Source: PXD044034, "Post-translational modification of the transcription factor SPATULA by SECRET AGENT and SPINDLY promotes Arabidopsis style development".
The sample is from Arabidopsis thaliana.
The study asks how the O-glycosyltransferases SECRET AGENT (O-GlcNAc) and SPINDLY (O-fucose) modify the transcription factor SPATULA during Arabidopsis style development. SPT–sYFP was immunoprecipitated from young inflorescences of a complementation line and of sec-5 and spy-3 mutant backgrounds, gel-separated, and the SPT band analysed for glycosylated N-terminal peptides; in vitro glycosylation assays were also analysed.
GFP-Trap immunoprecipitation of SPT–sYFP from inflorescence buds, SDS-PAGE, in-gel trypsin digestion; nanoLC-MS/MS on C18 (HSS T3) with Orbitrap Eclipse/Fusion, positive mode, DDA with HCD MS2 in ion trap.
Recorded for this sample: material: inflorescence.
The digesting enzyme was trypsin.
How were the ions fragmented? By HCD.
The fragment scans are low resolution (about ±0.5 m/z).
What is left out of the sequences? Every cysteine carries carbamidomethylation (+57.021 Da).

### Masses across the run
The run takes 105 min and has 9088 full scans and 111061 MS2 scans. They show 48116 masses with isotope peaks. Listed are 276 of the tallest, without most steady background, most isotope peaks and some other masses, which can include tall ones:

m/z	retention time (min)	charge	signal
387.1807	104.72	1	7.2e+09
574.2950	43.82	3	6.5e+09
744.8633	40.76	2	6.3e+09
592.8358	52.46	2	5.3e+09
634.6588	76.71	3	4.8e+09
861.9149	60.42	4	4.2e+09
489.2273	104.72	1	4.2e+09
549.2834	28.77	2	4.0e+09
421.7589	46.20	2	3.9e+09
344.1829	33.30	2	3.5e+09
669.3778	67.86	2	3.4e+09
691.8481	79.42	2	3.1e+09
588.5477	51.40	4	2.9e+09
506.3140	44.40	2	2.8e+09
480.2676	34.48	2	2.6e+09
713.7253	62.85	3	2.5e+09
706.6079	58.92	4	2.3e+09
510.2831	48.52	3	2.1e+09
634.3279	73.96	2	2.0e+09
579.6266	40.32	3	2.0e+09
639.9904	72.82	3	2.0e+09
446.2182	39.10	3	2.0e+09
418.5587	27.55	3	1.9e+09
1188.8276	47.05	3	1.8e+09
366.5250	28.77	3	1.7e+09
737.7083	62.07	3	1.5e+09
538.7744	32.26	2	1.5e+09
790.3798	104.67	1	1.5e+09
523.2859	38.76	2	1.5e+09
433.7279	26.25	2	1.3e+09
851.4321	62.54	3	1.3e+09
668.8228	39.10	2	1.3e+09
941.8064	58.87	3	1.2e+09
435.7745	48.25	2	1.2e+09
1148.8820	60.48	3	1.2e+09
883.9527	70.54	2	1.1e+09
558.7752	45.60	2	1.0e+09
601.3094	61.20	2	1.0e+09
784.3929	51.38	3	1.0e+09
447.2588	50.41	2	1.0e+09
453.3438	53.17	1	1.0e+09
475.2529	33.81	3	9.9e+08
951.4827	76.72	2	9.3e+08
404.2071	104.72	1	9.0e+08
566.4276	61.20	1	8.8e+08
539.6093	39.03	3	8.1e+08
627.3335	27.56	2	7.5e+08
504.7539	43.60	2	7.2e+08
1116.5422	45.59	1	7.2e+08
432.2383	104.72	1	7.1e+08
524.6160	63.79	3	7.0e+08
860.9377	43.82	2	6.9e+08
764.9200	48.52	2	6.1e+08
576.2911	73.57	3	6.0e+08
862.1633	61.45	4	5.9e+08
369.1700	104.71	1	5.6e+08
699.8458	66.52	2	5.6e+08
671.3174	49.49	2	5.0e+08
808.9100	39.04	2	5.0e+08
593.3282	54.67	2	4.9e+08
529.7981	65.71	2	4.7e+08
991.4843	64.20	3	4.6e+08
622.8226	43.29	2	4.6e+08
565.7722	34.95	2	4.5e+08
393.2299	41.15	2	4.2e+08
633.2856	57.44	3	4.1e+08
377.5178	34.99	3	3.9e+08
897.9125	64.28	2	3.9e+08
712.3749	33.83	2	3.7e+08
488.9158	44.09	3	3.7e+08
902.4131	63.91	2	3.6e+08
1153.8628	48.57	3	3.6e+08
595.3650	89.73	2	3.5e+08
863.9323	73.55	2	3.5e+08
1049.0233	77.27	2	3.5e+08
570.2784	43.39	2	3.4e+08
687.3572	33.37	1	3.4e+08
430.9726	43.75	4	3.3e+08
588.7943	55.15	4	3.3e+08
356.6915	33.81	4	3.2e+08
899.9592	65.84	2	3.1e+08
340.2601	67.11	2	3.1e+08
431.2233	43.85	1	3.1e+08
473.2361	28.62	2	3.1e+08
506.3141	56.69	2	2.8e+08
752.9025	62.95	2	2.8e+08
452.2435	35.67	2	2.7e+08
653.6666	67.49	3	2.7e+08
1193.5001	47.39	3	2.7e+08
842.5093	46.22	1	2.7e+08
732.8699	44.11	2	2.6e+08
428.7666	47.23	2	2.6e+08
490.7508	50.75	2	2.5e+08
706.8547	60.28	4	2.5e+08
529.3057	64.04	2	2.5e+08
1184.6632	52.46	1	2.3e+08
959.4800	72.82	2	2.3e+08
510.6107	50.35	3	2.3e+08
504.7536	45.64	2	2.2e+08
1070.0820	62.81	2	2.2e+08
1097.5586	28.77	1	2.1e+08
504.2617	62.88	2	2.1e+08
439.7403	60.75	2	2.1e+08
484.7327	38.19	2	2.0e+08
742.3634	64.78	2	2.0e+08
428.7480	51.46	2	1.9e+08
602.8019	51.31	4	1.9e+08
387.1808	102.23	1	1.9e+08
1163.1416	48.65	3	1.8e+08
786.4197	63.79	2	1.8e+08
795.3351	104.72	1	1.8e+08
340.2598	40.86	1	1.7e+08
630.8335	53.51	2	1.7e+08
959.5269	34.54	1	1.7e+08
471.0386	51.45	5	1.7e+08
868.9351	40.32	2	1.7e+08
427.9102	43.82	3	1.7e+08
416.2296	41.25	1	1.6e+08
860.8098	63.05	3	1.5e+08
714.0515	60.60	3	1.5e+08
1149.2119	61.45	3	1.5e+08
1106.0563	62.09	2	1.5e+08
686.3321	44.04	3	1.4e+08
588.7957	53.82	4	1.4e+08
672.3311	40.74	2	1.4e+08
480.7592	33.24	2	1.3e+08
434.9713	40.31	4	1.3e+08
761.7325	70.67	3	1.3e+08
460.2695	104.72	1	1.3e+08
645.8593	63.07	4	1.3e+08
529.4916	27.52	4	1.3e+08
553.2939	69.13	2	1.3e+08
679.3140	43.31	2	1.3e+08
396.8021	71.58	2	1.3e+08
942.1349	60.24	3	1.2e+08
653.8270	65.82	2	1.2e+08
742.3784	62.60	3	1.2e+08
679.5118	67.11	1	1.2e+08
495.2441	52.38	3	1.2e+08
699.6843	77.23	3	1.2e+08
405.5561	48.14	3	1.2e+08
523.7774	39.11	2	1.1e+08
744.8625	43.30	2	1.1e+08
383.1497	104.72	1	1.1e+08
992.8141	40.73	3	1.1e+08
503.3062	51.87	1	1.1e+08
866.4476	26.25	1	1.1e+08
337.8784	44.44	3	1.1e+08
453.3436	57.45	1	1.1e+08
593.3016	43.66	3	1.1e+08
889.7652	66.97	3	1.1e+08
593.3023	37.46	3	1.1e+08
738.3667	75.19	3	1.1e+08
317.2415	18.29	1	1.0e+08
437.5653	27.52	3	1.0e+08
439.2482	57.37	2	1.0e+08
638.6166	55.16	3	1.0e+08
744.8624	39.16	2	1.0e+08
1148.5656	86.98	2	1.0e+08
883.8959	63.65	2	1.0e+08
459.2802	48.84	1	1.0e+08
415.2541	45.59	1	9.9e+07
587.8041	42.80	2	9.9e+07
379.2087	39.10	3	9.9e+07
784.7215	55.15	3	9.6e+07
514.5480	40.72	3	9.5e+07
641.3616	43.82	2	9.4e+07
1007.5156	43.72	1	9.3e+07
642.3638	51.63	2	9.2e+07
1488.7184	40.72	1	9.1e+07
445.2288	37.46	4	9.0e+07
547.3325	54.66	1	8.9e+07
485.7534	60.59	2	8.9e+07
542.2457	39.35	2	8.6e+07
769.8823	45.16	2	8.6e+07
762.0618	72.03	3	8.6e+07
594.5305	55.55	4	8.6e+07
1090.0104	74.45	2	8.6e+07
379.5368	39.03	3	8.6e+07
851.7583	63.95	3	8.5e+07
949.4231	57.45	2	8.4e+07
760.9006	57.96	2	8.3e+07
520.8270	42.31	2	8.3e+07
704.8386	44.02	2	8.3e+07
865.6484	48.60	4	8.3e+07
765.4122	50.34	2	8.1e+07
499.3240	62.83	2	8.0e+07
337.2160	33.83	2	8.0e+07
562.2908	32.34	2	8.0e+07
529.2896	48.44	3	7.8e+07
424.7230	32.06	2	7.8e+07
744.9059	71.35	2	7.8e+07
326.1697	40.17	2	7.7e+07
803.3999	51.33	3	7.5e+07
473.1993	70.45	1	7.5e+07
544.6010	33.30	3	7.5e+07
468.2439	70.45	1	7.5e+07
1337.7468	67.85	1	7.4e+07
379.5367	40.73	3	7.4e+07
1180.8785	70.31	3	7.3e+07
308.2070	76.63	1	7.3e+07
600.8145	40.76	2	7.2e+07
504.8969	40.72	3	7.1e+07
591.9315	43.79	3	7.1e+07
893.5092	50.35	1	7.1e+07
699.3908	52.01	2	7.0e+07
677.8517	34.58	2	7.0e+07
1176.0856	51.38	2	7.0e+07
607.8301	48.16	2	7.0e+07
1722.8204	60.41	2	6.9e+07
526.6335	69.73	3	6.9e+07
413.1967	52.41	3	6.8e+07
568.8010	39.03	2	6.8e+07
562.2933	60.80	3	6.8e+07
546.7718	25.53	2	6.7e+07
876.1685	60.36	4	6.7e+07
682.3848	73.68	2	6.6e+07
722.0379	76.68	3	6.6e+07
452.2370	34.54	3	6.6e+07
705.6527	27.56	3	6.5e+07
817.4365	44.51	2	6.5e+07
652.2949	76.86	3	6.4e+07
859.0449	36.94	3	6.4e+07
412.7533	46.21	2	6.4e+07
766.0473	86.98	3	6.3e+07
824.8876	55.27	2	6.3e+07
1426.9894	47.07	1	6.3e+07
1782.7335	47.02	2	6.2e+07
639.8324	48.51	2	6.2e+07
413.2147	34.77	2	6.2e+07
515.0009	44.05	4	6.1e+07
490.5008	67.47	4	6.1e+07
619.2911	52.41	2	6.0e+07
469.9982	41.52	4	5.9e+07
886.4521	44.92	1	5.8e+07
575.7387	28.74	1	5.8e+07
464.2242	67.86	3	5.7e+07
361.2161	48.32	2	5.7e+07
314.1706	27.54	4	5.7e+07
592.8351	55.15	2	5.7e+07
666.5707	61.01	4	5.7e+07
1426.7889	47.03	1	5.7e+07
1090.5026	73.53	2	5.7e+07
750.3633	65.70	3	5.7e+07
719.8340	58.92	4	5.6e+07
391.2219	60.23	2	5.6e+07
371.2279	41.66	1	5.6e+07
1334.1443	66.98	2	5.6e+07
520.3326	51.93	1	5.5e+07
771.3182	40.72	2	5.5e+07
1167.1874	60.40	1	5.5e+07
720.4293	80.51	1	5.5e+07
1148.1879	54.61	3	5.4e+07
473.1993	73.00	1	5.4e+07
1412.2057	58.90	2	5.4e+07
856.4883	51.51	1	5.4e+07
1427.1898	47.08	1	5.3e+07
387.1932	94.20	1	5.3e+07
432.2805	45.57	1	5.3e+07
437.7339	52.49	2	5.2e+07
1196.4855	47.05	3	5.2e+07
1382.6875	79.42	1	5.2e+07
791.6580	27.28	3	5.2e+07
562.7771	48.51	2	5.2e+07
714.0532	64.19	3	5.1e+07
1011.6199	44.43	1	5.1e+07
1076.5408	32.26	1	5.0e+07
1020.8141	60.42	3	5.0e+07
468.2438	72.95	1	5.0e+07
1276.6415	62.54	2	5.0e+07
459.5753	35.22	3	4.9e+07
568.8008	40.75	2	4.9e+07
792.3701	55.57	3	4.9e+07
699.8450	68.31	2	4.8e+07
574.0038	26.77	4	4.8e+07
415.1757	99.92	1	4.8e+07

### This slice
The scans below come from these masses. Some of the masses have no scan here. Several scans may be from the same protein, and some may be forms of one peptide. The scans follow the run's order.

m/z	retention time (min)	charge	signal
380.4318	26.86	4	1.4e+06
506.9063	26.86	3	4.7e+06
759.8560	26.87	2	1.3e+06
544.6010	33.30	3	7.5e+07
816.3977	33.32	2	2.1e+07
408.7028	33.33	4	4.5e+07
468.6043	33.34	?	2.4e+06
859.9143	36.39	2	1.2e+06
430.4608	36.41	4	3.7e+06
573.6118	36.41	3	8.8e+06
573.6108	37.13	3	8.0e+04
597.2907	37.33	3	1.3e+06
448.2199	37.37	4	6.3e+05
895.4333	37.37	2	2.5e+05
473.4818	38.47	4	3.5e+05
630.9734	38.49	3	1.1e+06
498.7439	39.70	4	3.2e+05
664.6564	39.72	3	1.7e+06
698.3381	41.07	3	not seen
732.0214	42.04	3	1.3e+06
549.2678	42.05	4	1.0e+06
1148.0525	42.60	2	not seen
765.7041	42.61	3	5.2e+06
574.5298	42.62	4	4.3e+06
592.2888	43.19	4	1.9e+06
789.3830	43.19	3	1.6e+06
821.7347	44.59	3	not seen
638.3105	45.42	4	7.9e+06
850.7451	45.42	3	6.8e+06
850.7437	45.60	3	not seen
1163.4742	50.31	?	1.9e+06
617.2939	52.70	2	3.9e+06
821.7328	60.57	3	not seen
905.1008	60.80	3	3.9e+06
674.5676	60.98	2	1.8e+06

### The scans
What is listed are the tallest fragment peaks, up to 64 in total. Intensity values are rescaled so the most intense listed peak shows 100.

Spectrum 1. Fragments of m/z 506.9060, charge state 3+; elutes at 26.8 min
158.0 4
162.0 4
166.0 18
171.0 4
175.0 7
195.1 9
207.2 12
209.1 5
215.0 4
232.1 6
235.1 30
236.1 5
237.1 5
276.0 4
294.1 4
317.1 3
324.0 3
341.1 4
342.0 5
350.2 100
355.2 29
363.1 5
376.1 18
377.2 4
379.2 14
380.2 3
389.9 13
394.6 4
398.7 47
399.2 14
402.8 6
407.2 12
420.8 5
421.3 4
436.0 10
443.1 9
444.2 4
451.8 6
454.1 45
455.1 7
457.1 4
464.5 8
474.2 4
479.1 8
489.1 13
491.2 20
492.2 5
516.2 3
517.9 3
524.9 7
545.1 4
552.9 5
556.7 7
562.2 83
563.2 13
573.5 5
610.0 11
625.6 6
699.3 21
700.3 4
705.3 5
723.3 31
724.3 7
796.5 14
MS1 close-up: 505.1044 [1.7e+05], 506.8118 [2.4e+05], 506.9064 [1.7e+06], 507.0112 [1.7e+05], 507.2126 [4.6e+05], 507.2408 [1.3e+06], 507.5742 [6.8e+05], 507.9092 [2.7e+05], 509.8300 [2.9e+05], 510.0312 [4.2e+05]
Candidates:
#1 IGVHGSGDPHADNSR	0.99
Protein: Transcription factor SPATULA (SPT, Q9FUA4)
Identified fragments: y1-NH3+ at 158.0, b2+ at 171.0, y1+ at 175.0, y6++ at 350.2, y3+ at 376.1, y3+ isotope at 377.2, a4+ at 379.2, y7-H2O++ at 389.9, y7++ at 398.7, b4+ at 407.2, y4-NH3+ at 474.2, b10++ at 479.1, y4+ at 491.2, y4+ isotope at 492.2, y11++ at 556.7, y5+ at 562.2, y5+ isotope at 563.2, y6+ at 699.3, y6+ isotope at 700.3, b8-H2O+ at 705.3, b8+ at 723.3, b8+ isotope at 724.3

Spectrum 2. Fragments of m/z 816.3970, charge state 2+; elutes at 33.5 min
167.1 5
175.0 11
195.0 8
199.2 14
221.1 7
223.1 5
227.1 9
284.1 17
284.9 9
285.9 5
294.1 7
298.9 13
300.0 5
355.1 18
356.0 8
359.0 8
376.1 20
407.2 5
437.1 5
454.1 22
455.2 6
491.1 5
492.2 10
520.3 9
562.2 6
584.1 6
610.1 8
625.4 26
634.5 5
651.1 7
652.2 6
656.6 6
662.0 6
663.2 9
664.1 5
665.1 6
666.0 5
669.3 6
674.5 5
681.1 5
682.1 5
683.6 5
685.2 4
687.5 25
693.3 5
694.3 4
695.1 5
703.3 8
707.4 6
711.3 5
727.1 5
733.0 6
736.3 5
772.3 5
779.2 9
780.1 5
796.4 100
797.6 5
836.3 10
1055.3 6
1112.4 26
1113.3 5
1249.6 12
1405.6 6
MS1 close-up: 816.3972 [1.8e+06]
Compared with scan 1, this peptide measures about 113.08 Da heavier. Recurring here: scan 1's y1+, y3+, y4+ and y5+. Shifted by that mass: that scan's b2+ to 284.1 (b3+ here), b4+ to 520.3 (b5+ here), b8+ to 836.3 (b9+ here).
Candidates:
#1 LIGVHGSGDPHADNSR	0.99
Protein: Transcription factor SPATULA (SPT, Q9FUA4)
Identified fragments: y1+ at 175.0, a2+ at 199.2, b2+ at 227.1, b3+ at 284.1, a4+ at 355.1, y3+ at 376.1, y4+ at 491.1, a5+ at 492.2, b5+ at 520.3, y5+ at 562.2, y12++ at 625.4, y6-H2O+ at 681.1, a8+ at 693.3, y7-NH3+ at 779.2, y7-NH3+ isotope at 780.1, y7+ at 796.4, b9+ at 836.3, y10+ at 1055.3, y11+ at 1112.4, y11+ isotope at 1113.3, y12+ at 1249.6, y14+ at 1405.6

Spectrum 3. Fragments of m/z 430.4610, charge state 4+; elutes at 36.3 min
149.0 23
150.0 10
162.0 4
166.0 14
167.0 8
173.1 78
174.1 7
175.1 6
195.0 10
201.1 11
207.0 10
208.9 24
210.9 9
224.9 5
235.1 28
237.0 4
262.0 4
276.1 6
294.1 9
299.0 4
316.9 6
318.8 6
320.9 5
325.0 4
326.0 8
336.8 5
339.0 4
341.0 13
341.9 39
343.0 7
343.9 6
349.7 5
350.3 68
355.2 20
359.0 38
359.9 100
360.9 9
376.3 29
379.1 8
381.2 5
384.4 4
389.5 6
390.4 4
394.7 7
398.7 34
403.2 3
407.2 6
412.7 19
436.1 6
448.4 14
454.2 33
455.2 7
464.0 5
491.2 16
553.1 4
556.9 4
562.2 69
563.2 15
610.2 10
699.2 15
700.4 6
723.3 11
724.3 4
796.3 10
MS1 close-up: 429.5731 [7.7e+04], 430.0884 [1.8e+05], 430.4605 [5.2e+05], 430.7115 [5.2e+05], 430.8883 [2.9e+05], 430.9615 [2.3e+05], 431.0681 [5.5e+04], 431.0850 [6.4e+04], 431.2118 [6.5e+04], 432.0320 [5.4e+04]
Compared with scan 2, the neutral mass is about 87.04 Da heavier. Recurring here: that scan's y4+, y5+ and y7+.
Candidates:
#1 SLIGVHGSGDPHADNSR	0.99
Protein: Transcription factor SPATULA (SPT, Q9FUA4)
Identified fragments: a2+ at 173.1, b2+ at 201.1, y6++ at 350.3, b8++ at 376.3, y7++ at 398.7, y4+ at 491.2, y11++ at 556.9, y5+ at 562.2, y5+ isotope at 563.2, y6+ at 699.2, y6+ isotope at 700.4, y7+ at 796.3

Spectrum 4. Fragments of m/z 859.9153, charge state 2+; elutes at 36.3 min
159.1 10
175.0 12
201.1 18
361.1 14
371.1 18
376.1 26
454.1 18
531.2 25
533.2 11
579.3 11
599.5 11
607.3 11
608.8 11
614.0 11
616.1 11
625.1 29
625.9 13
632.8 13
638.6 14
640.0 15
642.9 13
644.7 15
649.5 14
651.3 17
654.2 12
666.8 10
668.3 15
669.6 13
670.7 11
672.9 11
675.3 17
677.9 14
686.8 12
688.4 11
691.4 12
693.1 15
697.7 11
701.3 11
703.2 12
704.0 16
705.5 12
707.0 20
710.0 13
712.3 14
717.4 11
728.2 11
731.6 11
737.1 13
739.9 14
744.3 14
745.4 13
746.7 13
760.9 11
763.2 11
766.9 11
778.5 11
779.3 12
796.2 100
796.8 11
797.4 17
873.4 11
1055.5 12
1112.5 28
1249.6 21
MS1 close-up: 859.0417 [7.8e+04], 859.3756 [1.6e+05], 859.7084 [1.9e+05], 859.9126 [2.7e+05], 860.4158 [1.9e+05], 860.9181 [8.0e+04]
Compared with scan 2, the neutral mass is about 87.04 Da heavier. Recurring here: scan 2's y1+, y3+, y7+, y10+, y11+ and y12+. Moved by the same mass: scan 2's b3+ to 371.1 (b4+ here), b5+ to 607.3 (b6+ here).
Candidates:
#1 SLIGVHGSGDPHADNSR	0.99
Protein: Transcription factor SPATULA (SPT, Q9FUA4)
Identified fragments: y1+ at 175.0, b2+ at 201.1, b4+ at 371.1, y3+ at 376.1, a6+ or b12++ at 579.3, b6+ at 607.3, y7-NH3+ at 779.3, y7+ at 796.2, y10+ at 1055.5, y11+ at 1112.5, y12+ at 1249.6

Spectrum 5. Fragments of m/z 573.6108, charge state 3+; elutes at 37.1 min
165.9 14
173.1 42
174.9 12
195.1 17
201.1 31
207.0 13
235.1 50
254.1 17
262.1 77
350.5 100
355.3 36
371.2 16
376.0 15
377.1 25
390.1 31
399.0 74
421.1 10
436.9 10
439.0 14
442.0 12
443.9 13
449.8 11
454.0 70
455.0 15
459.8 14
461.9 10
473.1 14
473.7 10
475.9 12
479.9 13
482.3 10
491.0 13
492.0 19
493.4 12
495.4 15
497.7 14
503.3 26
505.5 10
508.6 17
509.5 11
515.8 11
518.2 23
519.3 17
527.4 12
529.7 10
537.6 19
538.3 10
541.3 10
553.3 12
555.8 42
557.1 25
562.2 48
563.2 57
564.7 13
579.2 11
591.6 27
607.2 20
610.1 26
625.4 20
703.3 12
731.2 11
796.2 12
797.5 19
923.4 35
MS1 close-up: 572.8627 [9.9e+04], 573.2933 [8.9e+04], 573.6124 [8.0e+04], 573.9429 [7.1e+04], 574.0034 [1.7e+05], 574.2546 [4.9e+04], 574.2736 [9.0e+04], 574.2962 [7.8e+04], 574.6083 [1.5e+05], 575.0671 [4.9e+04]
Same neutral mass as scan 3, at another charge. Recurring here: scan 3's b2+, y5+ and y7+.
Candidates:
#1 SLIGVHGSGDPHADNSR	0.99
Protein: Transcription factor SPATULA (SPT, Q9FUA4)
Identified fragments: a2+ at 173.1, b2+ at 201.1, y2+ at 262.1, b4+ at 371.2, y5+ at 562.2, b12++ at 579.2, y12++ at 625.4, y14++ at 703.3, y7+ at 796.2, b10+ at 923.4

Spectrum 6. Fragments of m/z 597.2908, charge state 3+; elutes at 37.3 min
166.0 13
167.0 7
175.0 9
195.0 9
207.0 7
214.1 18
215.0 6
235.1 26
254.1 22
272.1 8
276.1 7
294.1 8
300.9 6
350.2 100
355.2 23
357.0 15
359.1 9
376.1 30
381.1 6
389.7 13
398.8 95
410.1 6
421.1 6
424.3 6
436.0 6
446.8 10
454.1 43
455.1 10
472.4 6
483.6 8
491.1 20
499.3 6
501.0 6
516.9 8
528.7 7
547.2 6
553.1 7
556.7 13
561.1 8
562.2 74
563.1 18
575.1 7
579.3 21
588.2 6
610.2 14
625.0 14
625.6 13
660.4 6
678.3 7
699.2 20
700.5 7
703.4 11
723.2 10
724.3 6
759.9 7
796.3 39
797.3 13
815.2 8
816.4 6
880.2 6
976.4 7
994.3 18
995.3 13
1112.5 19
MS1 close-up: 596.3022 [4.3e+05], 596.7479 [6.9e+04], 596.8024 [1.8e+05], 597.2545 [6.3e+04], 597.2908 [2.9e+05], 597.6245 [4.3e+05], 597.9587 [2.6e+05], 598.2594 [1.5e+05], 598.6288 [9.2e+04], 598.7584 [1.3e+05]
Compared with scan 4, this peptide measures about 71.03 Da heavier. Recurring here: scan 4's y1+, y3+, y7+ and y11+. Shifted by that mass: scan 4's b2+ to 272.1 (b3+ here), b6+ to 678.3 (b7+ here).
Candidates:
#1 ASLIGVHGSGDPHADNSR	0.99
Protein: Transcription factor SPATULA (SPT, Q9FUA4)
Identified fragments: y1+ at 175.0, b3-H2O+ at 254.1, b3+ at 272.1, y6++ at 350.2, y3-NH3+ at 359.1, y3+ at 376.1, y7++ at 398.8, b5-H2O+ at 424.3, y4+ at 491.1, y10++ at 528.7, y11++ at 556.7, y5+ at 562.2, y5+ isotope at 563.1, y12++ at 625.0, b7-H2O+ at 660.4, b7+ at 678.3, y6+ at 699.2, y14++ at 703.4, y15++ at 759.9, y7+ at 796.3, y7+ isotope at 797.3, b11-H2O+ at 976.4, b11+ at 994.3, b11+ isotope at 995.3, y11+ at 1112.5

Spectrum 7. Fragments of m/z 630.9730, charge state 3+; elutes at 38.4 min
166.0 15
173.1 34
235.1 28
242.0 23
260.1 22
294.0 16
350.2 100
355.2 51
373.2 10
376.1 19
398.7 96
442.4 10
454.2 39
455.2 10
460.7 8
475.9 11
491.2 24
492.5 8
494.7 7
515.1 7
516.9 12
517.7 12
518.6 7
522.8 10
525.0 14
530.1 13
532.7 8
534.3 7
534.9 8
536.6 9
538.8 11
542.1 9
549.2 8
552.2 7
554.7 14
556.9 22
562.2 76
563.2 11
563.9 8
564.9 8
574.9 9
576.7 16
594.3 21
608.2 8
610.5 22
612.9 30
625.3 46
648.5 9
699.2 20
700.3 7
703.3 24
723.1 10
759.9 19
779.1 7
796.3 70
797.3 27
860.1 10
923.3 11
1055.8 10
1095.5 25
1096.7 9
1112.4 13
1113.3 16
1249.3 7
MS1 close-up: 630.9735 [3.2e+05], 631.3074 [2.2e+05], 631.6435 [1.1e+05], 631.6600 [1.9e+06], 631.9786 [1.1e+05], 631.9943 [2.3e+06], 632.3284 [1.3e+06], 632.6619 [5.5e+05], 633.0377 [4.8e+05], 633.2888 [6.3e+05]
Against scan 6, the neutral mass is about 101.05 Da heavier. Shared peaks include that scan's y6+, y6++, y7+, y7++, y11+, y11++, y14++ and y15++. Moved by the same mass: that scan's b3+ to 373.2 (b4+ here), b11+ to 1095.5 (b12+ here).
Candidates:
#1 TASLIGVHGSGDPHADNSR	0.99
Protein: Transcription factor SPATULA (SPT, Q9FUA4)
Identified fragments: b2+ at 173.1, b3-H2O+ at 242.0, b3+ at 260.1, y6++ at 350.2, b4-H2O+ at 355.2, b4+ at 373.2, y3+ at 376.1, y7++ at 398.7, y4+ or b11++ at 491.2, y11++ at 556.9, y5+ at 562.2, y5+ isotope at 563.2, y6+ at 699.2, y6+ isotope at 700.3, y14++ at 703.3, y15++ at 759.9, y7+ at 796.3, y7+ isotope at 797.3, y17++ at 860.1, b12+ at 1095.5, y11+ at 1112.4, y12+ at 1249.3

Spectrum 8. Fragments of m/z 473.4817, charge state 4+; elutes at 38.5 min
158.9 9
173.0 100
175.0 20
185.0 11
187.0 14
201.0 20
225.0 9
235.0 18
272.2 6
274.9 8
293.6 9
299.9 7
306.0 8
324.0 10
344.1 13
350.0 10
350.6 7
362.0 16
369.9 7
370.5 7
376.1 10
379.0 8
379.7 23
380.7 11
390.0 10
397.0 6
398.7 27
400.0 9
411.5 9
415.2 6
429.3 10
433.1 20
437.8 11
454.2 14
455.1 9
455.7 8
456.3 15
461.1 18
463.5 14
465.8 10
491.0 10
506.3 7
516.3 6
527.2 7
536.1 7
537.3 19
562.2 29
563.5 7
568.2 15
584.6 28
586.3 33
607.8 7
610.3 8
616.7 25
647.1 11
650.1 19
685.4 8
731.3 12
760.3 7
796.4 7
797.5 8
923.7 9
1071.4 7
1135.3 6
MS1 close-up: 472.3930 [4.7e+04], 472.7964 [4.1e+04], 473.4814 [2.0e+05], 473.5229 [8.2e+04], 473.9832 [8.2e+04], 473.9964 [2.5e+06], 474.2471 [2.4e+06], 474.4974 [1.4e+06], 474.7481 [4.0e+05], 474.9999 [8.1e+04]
The same neutral mass as scan 7, at another charge and at about the same time. Shared peaks include that scan's b2+, y3+, y5+, y7+, y7++ and y15++.
Candidates:
#1 TASLIGVHGSGDPHADNSR	0.99
Protein: Transcription factor SPATULA (SPT, Q9FUA4)
Identified fragments: b2+ at 173.0, y1+ at 175.0, y3+ at 376.1, y7++ at 398.7, y8++ at 456.3, b11++ or y4+ at 491.0, y5+ at 562.2, y15++ at 760.3, y7+ at 796.4

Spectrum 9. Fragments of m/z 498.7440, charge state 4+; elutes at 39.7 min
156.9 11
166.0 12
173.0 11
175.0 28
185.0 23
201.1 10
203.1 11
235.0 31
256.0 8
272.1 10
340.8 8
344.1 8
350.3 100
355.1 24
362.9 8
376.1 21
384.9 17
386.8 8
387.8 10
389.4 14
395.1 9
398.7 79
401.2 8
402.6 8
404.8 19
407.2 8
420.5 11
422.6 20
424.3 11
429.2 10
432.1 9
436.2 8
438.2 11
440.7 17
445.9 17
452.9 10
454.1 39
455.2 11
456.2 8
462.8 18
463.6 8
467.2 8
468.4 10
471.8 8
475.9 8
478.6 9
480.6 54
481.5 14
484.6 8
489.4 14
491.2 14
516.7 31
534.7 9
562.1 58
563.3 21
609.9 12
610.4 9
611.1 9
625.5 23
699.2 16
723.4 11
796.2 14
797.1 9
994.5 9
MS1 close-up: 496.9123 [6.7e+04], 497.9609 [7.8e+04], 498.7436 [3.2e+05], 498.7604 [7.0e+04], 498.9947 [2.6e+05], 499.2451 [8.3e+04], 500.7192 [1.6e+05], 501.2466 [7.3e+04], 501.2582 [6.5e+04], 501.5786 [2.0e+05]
Compared with scan 8, this peptide measures about 101.05 Da heavier. The peaks in common include scan 8's y1+, y3+, y5+, y7+ and y7++.
Candidates:
#1 TTASLIGVHGSGDPHADNSR	0.99
Protein: Transcription factor SPATULA (SPT, Q9FUA4)
Identified fragments: y1+ at 175.0, b2-H2O+ at 185.0, b2+ at 203.1, b3-H2O+ at 256.0, b4-NH3+ at 344.1, y6++ at 350.3, y3+ at 376.1, y7++ at 398.7, b9++ at 440.7, y9++ at 484.6, y4+ at 491.2, y5+ at 562.1, y5+ isotope at 563.3, y12++ at 625.5, y6+ at 699.2, y7+ at 796.2, y7+ isotope at 797.1

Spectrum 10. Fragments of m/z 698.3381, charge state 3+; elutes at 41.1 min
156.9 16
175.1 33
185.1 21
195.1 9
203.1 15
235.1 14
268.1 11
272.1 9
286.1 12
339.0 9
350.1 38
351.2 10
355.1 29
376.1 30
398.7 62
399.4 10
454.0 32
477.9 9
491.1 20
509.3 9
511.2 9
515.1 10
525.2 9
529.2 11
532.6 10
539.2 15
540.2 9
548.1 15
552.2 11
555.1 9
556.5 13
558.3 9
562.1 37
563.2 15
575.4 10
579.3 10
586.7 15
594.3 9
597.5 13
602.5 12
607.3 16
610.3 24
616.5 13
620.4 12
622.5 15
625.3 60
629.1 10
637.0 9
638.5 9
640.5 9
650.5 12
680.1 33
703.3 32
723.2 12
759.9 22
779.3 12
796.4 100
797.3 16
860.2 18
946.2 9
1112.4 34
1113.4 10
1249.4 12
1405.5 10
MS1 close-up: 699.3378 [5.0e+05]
Compared with scan 9, the neutral mass is about 101.05 Da heavier. Recurring here: that scan's y1+, y3+, y4+, y5+, y6++, y7+, y7++ and y12++.
Candidates:
#1 TTTASLIGVHGSGDPHADNSR	0.99
Protein: Transcription factor SPATULA (SPT, Q9FUA4)
Identified fragments: y1+ at 175.1, b2-H2O+ at 185.1, b2+ at 203.1, b3-H2O+ at 286.1, y6++ at 350.1, y3+ at 376.1, y7++ at 398.7, y4+ at 491.1, y5+ at 562.1, b6+ at 575.4, y18+++ at 597.5, y12++ at 625.3, b14-H2O++ or b20+++ at 640.5, y14++ at 703.3, y15++ at 759.9, y7-NH3+ at 779.3, y7+ at 796.4, y7+ isotope at 797.3, y17++ at 860.2, y19++ at 946.2, y11+ at 1112.4, y11+ isotope at 1113.4, y12+ at 1249.4, y14+ at 1405.5

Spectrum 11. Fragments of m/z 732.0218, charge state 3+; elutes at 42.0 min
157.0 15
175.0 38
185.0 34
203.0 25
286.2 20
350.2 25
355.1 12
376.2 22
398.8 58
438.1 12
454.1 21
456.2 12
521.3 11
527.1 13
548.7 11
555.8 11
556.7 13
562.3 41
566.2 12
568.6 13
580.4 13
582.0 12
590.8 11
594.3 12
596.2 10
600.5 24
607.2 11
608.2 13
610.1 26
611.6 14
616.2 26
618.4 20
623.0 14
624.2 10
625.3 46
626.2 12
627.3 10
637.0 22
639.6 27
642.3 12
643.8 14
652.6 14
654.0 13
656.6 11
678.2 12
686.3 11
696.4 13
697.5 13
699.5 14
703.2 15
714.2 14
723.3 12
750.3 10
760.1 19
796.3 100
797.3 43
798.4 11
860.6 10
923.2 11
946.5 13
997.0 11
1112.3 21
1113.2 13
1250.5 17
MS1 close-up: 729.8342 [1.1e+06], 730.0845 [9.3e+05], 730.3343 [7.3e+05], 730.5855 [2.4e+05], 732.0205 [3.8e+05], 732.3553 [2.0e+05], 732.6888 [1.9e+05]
Compared with scan 10, the neutral mass is about 101.05 Da heavier. Shared peaks include scan 10's y5+, y6++, y7+, y7++, y11+, y12++, y14++ and y15++.
Candidates:
#1 TTTTASLIGVHGSGDPHADNSR	0.99
Protein: Transcription factor SPATULA (SPT, Q9FUA4)
Identified fragments: y1+ at 175.0, b2-H2O+ at 185.0, b2+ at 203.0, y6++ at 350.2, y3+ at 376.2, y7++ at 398.8, y8++ at 456.2, y11++ at 556.7, y5+ at 562.3, b19+++ at 607.2, y12++ at 625.3, b14++ at 642.3, y14++ at 703.2, y15++ at 760.1, y7+ at 796.3, y7+ isotope at 797.3, y11+ at 1112.3, y11+ isotope at 1113.2

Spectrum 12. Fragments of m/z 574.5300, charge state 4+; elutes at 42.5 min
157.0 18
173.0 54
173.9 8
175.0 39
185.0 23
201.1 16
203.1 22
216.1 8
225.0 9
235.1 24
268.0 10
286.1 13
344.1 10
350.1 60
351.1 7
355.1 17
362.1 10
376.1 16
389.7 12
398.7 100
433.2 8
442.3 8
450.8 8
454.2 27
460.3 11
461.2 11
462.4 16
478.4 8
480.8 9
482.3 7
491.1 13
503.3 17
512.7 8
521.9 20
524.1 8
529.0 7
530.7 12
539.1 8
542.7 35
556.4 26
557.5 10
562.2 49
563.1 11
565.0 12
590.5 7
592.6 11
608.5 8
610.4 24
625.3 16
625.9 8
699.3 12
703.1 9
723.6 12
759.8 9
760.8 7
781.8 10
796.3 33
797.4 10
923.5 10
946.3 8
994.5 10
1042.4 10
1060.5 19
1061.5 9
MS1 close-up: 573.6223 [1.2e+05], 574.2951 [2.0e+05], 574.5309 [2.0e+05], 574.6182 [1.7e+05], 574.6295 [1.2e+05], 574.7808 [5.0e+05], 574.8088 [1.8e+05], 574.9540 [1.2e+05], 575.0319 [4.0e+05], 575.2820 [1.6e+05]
Relative to scan 11, the neutral mass is about 101.05 Da heavier. Recurring here: scan 11's y1+, y3+, y5+, y6++, y7+, y7++, y12++ and y15++.
Candidates:
#1 TTTTTASLIGVHGSGDPHADNSR	0.99
Protein: Transcription factor SPATULA (SPT, Q9FUA4)
Identified fragments: y1+ at 175.0, b2-H2O+ at 185.0, b2+ at 203.1, b3-H2O+ at 286.1, y6++ at 350.1, y3+ at 376.1, y7++ at 398.7, y4+ at 491.1, y5+ at 562.2, y5+ isotope at 563.1, y12++ at 625.3, y6+ at 699.3, y15++ at 759.8, y7+ at 796.3, y7+ isotope at 797.4, y19++ at 946.3

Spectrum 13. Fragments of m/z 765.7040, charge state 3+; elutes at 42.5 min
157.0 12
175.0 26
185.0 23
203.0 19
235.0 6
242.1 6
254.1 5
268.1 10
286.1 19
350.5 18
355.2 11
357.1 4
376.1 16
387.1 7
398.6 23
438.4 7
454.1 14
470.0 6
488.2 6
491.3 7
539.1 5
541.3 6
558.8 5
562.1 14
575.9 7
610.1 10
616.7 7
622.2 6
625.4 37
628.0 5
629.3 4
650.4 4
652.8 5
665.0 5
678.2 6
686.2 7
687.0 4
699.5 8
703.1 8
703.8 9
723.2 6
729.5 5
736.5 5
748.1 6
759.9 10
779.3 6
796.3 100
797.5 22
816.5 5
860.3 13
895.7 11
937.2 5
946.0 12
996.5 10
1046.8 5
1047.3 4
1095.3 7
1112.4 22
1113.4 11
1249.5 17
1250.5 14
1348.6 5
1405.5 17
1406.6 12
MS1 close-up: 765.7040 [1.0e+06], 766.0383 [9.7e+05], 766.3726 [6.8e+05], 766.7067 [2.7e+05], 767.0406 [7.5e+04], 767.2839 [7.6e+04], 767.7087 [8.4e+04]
Same neutral mass as scan 12, at another charge and at about the same time. Shared peaks include scan 12's y1+, y3+, y4+, y5+, y7+, y7++, y12++ and y19++.
Candidates:
#1 TTTTTASLIGVHGSGDPHADNSR	0.99
Protein: Transcription factor SPATULA (SPT, Q9FUA4)
Identified fragments: y1-H2O+ at 157.0, y1+ at 175.0, b2-H2O+ at 185.0, b2+ at 203.0, b3-H2O+ at 286.1, y3+ at 376.1, b4-H2O+ at 387.1, y7++ at 398.6, b5-H2O+ at 488.2, y4+ at 491.3, y5+ at 562.1, y12++ at 625.4, y14++ at 703.1, y7-NH3+ at 779.3, y7+ at 796.3, y16++ at 816.5, y17++ at 860.3, y18++ at 895.7, y19++ at 946.0, y20++ at 996.5, y11-NH3+ at 1095.3, y11+ at 1112.4, y11+ isotope at 1113.4, y12+ at 1249.5, y12+ isotope at 1250.5, y13+ at 1348.6, y14+ at 1405.5, y14+ isotope at 1406.6

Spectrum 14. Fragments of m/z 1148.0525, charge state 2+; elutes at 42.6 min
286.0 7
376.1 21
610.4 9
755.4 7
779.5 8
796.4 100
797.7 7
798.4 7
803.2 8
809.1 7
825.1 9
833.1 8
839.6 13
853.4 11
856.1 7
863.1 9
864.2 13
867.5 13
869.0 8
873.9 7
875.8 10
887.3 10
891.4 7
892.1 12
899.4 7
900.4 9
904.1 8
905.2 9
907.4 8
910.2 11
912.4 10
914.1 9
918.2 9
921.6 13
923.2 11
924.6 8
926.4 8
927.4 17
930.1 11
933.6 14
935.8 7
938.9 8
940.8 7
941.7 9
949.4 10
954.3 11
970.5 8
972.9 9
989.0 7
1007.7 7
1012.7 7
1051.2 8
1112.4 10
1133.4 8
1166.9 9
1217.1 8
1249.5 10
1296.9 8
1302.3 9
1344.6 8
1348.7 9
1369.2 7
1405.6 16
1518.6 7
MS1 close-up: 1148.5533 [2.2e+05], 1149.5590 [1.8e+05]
The same neutral mass as scan 13, at another charge and at about the same time. Shared peaks include scan 13's y3+, y7+, y11+, y12+, y13+ and y14+.
Candidates:
#1 TTTTTASLIGVHGSGDPHADNSR	0.90
Protein: Transcription factor SPATULA (SPT, Q9FUA4)
Identified fragments: b3-H2O+ at 286.0, y3+ at 376.1, y7+ at 796.4, b18++ at 867.5, y11+ at 1112.4, y12+ at 1249.5, y13+ at 1348.7, y14+ at 1405.6, y15+ at 1518.6

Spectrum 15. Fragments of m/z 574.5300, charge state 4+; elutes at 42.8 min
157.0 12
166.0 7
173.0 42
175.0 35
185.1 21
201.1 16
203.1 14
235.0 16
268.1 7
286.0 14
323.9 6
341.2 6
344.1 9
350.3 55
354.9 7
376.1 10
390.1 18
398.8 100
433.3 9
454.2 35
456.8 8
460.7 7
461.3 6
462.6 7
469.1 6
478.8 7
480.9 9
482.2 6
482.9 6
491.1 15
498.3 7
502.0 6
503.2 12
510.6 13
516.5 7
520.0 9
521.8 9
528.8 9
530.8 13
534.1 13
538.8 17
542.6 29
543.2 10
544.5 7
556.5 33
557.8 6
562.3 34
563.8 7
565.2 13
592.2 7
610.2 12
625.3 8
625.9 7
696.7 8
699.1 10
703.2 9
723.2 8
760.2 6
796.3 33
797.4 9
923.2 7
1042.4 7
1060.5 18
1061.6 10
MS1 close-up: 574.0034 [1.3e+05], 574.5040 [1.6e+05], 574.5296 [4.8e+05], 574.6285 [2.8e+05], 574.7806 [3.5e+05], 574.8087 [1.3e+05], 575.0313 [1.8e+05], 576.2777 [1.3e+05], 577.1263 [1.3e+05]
The same precursor as scan 12 and at about the same time. Recurring here: scan 12's y3+, y4+, y5+, y6+, y6++, y7+, y7++ and y12++.
Candidates:
#1 TTTTTASLIGVHGSGDPHADNSR	0.99
Protein: Transcription factor SPATULA (SPT, Q9FUA4)
Identified fragments: y1-H2O+ at 157.0, y1+ at 175.0, b2-H2O+ at 185.1, b2+ at 203.1, b3-H2O+ at 286.0, y6++ at 350.3, y3+ at 376.1, y7++ at 398.8, y4+ at 491.1, y11++ at 556.5, y5+ at 562.3, b12++ at 592.2, y12++ at 625.3, y6+ at 699.1, y14++ at 703.2, y7+ at 796.3, y7+ isotope at 797.4

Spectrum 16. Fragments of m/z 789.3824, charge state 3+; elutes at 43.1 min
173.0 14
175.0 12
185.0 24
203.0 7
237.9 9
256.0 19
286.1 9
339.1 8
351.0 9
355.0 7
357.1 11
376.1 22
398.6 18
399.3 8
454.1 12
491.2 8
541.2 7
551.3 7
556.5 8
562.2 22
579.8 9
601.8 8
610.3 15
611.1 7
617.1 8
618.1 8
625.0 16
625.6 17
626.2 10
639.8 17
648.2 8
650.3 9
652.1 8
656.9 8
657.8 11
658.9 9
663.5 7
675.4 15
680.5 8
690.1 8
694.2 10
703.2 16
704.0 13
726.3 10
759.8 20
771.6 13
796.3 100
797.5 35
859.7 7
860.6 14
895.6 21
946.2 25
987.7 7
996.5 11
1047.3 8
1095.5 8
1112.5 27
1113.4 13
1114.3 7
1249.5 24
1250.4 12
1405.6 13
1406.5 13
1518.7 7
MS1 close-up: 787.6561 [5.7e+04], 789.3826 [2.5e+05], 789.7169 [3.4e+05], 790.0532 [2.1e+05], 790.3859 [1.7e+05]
Against scan 12, the neutral mass is about 71.03 Da heavier. Recurring here: that scan's y1+, y3+, y4+, y5+, y7+, y7++, y15++ and y19++.
Candidates:
#1 ATTTTTASLIGVHGSGDPHADNSR	0.99
Protein: Transcription factor SPATULA (SPT, Q9FUA4)
Identified fragments: b2+ at 173.0, y1+ at 175.0, b3-H2O+ at 256.0, b4-H2O+ at 357.1, y3+ at 376.1, y7++ at 398.6, y4+ at 491.2, y5+ at 562.2, y12++ or y19-H2O+++ at 625.0, b7+ at 648.2, y14-H2O++ at 694.2, y14++ at 703.2, y15++ at 759.8, y7+ at 796.3, y17++ at 859.7, y18++ at 895.6, y19++ at 946.2, y21++ at 1047.3, y11-NH3+ at 1095.5, y11+ at 1112.5, y11+ isotope at 1113.4, y12+ at 1249.5, y12+ isotope at 1250.4, y14+ at 1405.6, y14+ isotope at 1406.5, y15+ at 1518.7

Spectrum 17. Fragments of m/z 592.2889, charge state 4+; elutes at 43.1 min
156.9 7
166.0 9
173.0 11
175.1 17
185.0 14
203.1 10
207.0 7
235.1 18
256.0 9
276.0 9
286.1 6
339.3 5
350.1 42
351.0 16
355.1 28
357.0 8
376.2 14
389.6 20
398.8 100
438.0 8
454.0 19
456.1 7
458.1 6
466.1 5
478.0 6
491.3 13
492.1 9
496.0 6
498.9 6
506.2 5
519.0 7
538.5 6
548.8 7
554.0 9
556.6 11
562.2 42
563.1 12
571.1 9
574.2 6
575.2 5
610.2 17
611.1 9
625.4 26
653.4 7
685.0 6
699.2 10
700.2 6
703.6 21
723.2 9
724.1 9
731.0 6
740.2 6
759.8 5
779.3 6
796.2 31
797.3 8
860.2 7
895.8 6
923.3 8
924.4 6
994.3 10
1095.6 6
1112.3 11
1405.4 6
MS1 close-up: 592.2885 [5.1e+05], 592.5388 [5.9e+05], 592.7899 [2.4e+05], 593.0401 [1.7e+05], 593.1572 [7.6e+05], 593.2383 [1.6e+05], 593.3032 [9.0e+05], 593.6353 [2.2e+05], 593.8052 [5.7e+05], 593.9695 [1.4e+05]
Same neutral mass as scan 16, at another charge and at about the same time. The peaks in common include that scan's y4+, y5+, y7+, y7++, y11+, y14+, y14++ and y17++.
Candidates:
#1 ATTTTTASLIGVHGSGDPHADNSR	0.99
Protein: Transcription factor SPATULA (SPT, Q9FUA4)
Identified fragments: b2+ at 173.0, y1+ at 175.1, b3-H2O+ at 256.0, y6++ at 350.1, b4-H2O+ at 357.0, y3+ at 376.2, y7++ at 398.8, y8++ at 456.1, b5-H2O+ at 458.1, y4+ at 491.3, y11++ at 556.6, y5+ at 562.2, y5+ isotope at 563.1, y12++ at 625.4, y6+ at 699.2, y14++ at 703.6, y7-NH3+ at 779.3, y7+ at 796.2, y7+ isotope at 797.3, y17++ at 860.2, y11+ at 1112.3, y14+ at 1405.4

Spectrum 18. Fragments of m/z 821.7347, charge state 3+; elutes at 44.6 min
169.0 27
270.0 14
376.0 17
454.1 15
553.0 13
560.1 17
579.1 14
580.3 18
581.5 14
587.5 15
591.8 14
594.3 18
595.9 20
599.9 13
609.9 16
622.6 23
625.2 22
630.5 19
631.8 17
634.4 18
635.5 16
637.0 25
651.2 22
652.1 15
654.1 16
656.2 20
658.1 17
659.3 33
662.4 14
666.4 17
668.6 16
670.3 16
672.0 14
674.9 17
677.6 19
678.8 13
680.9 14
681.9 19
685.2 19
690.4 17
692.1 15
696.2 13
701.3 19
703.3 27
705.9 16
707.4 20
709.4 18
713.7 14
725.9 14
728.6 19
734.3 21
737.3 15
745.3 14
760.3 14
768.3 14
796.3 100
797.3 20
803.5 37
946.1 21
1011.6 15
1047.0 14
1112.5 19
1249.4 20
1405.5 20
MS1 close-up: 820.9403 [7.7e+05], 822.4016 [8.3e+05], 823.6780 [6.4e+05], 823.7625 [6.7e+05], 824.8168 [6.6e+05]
Compared with scan 17, this peptide measures about 97.06 Da heavier. Shared peaks include scan 17's y3+, y7+, y11+, y12++, y14+ and y14++. Moved by the same mass: that scan's b2+ to 270.0 (b3+ here).
Candidates:
#1 PATTTTTASLIGVHGSGDPHADNSR	0.99
Protein: Transcription factor SPATULA (SPT, Q9FUA4)
Identified fragments: b2+ at 169.0, b3+ at 270.0, y3+ at 376.0, b5-H2O+ at 454.1, y12++ at 625.2, b7-H2O+ at 656.2, y13++ at 674.9, y14++ at 703.3, b8+ at 745.3, y7+ at 796.3, y7+ isotope at 797.3, y19++ at 946.1, y21++ at 1047.0, y11+ at 1112.5, y12+ at 1249.4, y14+ at 1405.5

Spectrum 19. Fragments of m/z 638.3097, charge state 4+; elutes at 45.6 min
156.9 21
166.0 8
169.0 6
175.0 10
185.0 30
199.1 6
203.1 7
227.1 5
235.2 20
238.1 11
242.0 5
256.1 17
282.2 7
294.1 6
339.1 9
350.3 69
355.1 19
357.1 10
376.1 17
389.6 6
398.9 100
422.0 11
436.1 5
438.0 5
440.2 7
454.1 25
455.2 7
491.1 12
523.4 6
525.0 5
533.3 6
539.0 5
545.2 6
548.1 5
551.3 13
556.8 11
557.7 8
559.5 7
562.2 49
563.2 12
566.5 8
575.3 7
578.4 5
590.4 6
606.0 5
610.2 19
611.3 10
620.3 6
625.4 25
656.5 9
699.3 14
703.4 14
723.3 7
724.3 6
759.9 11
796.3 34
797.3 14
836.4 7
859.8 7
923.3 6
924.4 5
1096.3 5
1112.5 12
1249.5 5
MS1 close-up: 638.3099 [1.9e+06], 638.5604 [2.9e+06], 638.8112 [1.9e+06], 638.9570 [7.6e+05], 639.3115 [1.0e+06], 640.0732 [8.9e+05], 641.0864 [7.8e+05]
Relative to scan 18, the neutral mass is about 87.03 Da heavier. Recurring here: scan 18's y3+, y7+, y11+, y12+ and y14++. Moved by the same mass: that scan's b2+ to 256.1 (b3+ here), b3+ to 357.1 (b4+ here).
Candidates:
#1 SPATTTTTASLIGVHGSGDPHADNSR	0.99
Protein: Transcription factor SPATULA (SPT, Q9FUA4)
Identified fragments: y1+ at 175.0, b2+ at 185.0, b3-H2O+ at 238.1, b3+ at 256.1, b4-H2O+ at 339.1, y6++ at 350.3, b4+ at 357.1, y3+ at 376.1, y7++ at 398.9, b5-H2O+ at 440.2, y4+ at 491.1, y11++ at 556.8, y5+ at 562.2, y5+ isotope at 563.2, y6+ at 699.3, y14++ at 703.4, y15++ at 759.9, y7+ at 796.3, y7+ isotope at 797.3, y17++ at 859.8, y11+ at 1112.5, y12+ at 1249.5

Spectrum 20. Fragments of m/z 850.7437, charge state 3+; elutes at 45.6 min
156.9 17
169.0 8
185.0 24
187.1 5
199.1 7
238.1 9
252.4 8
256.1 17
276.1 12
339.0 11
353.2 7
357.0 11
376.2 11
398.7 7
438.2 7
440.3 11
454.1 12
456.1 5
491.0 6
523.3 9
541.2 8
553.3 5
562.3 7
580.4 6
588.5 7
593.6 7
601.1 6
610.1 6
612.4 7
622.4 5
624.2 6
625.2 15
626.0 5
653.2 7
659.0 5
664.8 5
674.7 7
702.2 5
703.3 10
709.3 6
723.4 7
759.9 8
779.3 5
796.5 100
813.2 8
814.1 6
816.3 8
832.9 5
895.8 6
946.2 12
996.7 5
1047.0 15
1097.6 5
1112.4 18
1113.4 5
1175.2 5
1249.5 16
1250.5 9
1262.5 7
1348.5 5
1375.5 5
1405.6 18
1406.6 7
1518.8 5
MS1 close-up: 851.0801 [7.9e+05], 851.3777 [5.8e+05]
Same neutral mass as scan 19, at another charge and at about the same time. Shared peaks include scan 19's y4+, y5+, y7+, y7++, y11+, y12+, y14++ and y15++.
Candidates:
#1 SPATTTTTASLIGVHGSGDPHADNSR	0.99
Protein: Transcription factor SPATULA (SPT, Q9FUA4)
Identified fragments: b2+ at 185.0, b3-H2O+ at 238.1, b3+ at 256.1, b4-H2O+ at 339.0, b4+ at 357.0, y3+ at 376.2, y7++ at 398.7, b5-H2O+ at 440.3, y8++ at 456.1, y4+ at 491.0, b6-H2O+ at 541.2, y5+ at 562.3, y12++ or y19-H2O+++ at 625.2, y13++ at 674.7, y14++ at 703.3, y15++ at 759.9, y7-NH3+ at 779.3, y7+ at 796.5, y19++ at 946.2, y21++ at 1047.0, y22++ at 1097.6, y11+ at 1112.4, y11+ isotope at 1113.4, y12+ at 1249.5, y12+ isotope at 1250.5, y13+ at 1348.5, y14+ at 1405.6, y14+ isotope at 1406.6, y15+ at 1518.8

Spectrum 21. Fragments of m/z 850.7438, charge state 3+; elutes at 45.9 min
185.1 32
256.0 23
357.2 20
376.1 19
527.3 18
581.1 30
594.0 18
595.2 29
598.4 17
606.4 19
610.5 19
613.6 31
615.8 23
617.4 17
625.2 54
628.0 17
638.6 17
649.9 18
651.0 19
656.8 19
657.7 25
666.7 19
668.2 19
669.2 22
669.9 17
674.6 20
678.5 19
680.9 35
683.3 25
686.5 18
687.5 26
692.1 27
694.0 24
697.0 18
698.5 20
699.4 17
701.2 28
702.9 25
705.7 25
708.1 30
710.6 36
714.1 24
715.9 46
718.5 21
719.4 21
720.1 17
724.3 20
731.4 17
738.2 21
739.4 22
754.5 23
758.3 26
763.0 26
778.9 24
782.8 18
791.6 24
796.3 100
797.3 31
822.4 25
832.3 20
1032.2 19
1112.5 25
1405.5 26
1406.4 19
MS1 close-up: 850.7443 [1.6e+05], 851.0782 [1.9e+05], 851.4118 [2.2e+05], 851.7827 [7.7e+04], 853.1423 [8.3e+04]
Same neutral mass as scan 19, in a different charge state and at about the same time. Recurring here: scan 19's b2+, b3+, b4+, y3+, y7+ and y11+.
Candidates:
#1 SPATTTTTASLIGVHGSGDPHADNSR	0.99
Protein: Transcription factor SPATULA (SPT, Q9FUA4)
Identified fragments: b2+ at 185.1, b3+ at 256.0, b4+ at 357.2, y3+ at 376.1, y12++ or y19-H2O+++ at 625.2, b22+++ at 687.5, y21+++ at 698.5, b15++ at 720.1, b16-H2O++ at 739.4, y7+ at 796.3, y7+ isotope at 797.3, b9+ at 832.3, y11+ at 1112.5, y14+ at 1405.5, y14+ isotope at 1406.4

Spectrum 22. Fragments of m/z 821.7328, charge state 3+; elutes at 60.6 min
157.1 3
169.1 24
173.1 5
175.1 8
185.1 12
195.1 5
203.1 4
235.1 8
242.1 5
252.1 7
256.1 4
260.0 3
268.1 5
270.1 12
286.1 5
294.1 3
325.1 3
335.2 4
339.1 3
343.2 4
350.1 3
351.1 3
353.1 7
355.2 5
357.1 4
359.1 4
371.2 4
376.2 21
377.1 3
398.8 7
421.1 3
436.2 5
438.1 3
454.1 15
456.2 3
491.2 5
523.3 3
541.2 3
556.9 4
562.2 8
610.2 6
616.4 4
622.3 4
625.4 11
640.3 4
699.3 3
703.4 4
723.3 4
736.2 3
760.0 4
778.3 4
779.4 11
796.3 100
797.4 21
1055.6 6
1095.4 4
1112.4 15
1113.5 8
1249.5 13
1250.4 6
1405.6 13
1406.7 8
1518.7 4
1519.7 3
Same precursor as scan 18, but 16 min later. The peaks in common include that scan's b3+, y3+, y7+, y11+, y12+, y12++, y14+ and y14++.
Candidates:
#1 PATTTTTASLIGVHGSGDPHADNSR	0.99
Protein: Transcription factor SPATULA (SPT, Q9FUA4)
Identified fragments: y1-H2O+ at 157.1, b2+ at 169.1, y1+ at 175.1, a3+ at 242.1, b3-H2O+ at 252.1, b3+ at 270.1, a4+ at 343.2, b4-H2O+ at 353.1, y3-NH3+ at 359.1, b4+ at 371.2, y3+ at 376.2, y3+ isotope at 377.1, y7++ at 398.8, b5-H2O+ at 454.1, y8++ at 456.2, y4+ at 491.2, y11++ at 556.9, y5+ at 562.2, y12++ at 625.4, y6+ at 699.3, y14++ at 703.4, y7-H2O+ at 778.3, y7-NH3+ at 779.4, y7+ at 796.3, y7+ isotope at 797.4, y11-NH3+ at 1095.4, y11+ at 1112.4, y11+ isotope at 1113.5, y12+ at 1249.5, y12+ isotope at 1250.4, y14+ at 1405.6, y14+ isotope at 1406.7, y15+ at 1518.7, y15+ isotope at 1519.7

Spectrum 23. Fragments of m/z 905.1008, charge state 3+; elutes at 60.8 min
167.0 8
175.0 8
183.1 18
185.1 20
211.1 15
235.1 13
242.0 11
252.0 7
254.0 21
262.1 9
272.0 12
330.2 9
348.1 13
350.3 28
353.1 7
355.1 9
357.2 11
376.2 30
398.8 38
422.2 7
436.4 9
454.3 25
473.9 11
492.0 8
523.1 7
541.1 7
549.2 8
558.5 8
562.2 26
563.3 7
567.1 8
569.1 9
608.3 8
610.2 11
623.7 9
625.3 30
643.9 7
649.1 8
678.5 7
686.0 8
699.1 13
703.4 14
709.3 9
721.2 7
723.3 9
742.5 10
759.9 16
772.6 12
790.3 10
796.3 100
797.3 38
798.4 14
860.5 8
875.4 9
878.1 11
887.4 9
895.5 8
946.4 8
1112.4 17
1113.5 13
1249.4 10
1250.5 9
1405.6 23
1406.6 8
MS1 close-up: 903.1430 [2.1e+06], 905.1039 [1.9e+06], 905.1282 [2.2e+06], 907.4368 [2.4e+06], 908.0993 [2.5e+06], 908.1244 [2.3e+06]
Against scan 19, this peptide measures about 163.07 Da heavier. The peaks in common include that scan's y5+, y6++, y7+, y7++, y11+, y12+, y14++ and y15++. Shifted by that mass: that scan's b2+ to 348.1 (b3+ here).
Candidates:
#1 YSPATTTTTASLIGVHGSGDPHADNSR	0.99
Protein: Transcription factor SPATULA (SPT, Q9FUA4)
Identified fragments: y1+ at 175.0, y2+ at 262.1, b3+ at 348.1, y6++ at 350.3, y3+ at 376.2, y7++ at 398.8, y5+ at 562.2, y5+ isotope at 563.3, y14++ at 703.4, y15++ at 759.9, y7+ at 796.3, y7+ isotope at 797.3, y18++ at 895.5, y19++ at 946.4, y11+ at 1112.4, y11+ isotope at 1113.5, y12+ at 1249.4, y12+ isotope at 1250.5, y14+ at 1405.6, y14+ isotope at 1406.6

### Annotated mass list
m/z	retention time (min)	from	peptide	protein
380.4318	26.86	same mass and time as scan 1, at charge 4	IGVHGSGDPHADNSR	SPT
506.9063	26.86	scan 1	IGVHGSGDPHADNSR	SPT
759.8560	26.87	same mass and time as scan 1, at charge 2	IGVHGSGDPHADNSR	SPT
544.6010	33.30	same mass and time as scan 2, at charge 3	LIGVHGSGDPHADNSR	SPT
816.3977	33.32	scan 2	LIGVHGSGDPHADNSR	SPT
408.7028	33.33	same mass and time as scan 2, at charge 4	LIGVHGSGDPHADNSR	SPT
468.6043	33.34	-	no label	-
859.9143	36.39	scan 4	SLIGVHGSGDPHADNSR	SPT
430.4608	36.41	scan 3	SLIGVHGSGDPHADNSR	SPT
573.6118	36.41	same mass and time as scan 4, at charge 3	SLIGVHGSGDPHADNSR	SPT
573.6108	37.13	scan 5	SLIGVHGSGDPHADNSR	SPT
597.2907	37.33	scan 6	ASLIGVHGSGDPHADNSR	SPT
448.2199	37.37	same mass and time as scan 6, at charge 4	ASLIGVHGSGDPHADNSR	SPT
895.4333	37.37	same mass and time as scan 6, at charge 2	ASLIGVHGSGDPHADNSR	SPT
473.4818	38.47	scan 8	TASLIGVHGSGDPHADNSR	SPT
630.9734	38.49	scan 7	TASLIGVHGSGDPHADNSR	SPT
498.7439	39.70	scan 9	TTASLIGVHGSGDPHADNSR	SPT
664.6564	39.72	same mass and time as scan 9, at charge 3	TTASLIGVHGSGDPHADNSR	SPT
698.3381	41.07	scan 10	TTTASLIGVHGSGDPHADNSR	SPT
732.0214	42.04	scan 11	TTTTASLIGVHGSGDPHADNSR	SPT
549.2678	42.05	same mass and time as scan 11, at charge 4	TTTTASLIGVHGSGDPHADNSR	SPT
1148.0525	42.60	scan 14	TTTTTASLIGVHGSGDPHADNSR	SPT
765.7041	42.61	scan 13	TTTTTASLIGVHGSGDPHADNSR	SPT
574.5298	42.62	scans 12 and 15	TTTTTASLIGVHGSGDPHADNSR	SPT
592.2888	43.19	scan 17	ATTTTTASLIGVHGSGDPHADNSR	SPT
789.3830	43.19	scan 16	ATTTTTASLIGVHGSGDPHADNSR	SPT
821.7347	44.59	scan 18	PATTTTTASLIGVHGSGDPHADNSR	SPT
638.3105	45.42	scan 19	SPATTTTTASLIGVHGSGDPHADNSR	SPT
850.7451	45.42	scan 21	SPATTTTTASLIGVHGSGDPHADNSR	SPT
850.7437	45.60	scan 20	SPATTTTTASLIGVHGSGDPHADNSR	SPT
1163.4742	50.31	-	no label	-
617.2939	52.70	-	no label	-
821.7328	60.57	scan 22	PATTTTTASLIGVHGSGDPHADNSR	SPT
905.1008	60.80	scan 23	YSPATTTTTASLIGVHGSGDPHADNSR	SPT
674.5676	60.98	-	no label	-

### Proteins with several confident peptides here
- Scans 1, 2, 3, 4, 5, 6, 7, 8, 9, 10, 11, 12, 13, 14, 15, 16, 17, 18, 19, 20, 21, 22 and 23: 13 peptides of Transcription factor SPATULA (SPT, Q9FUA4). These scans cover residues 67-93 of its 373 residues.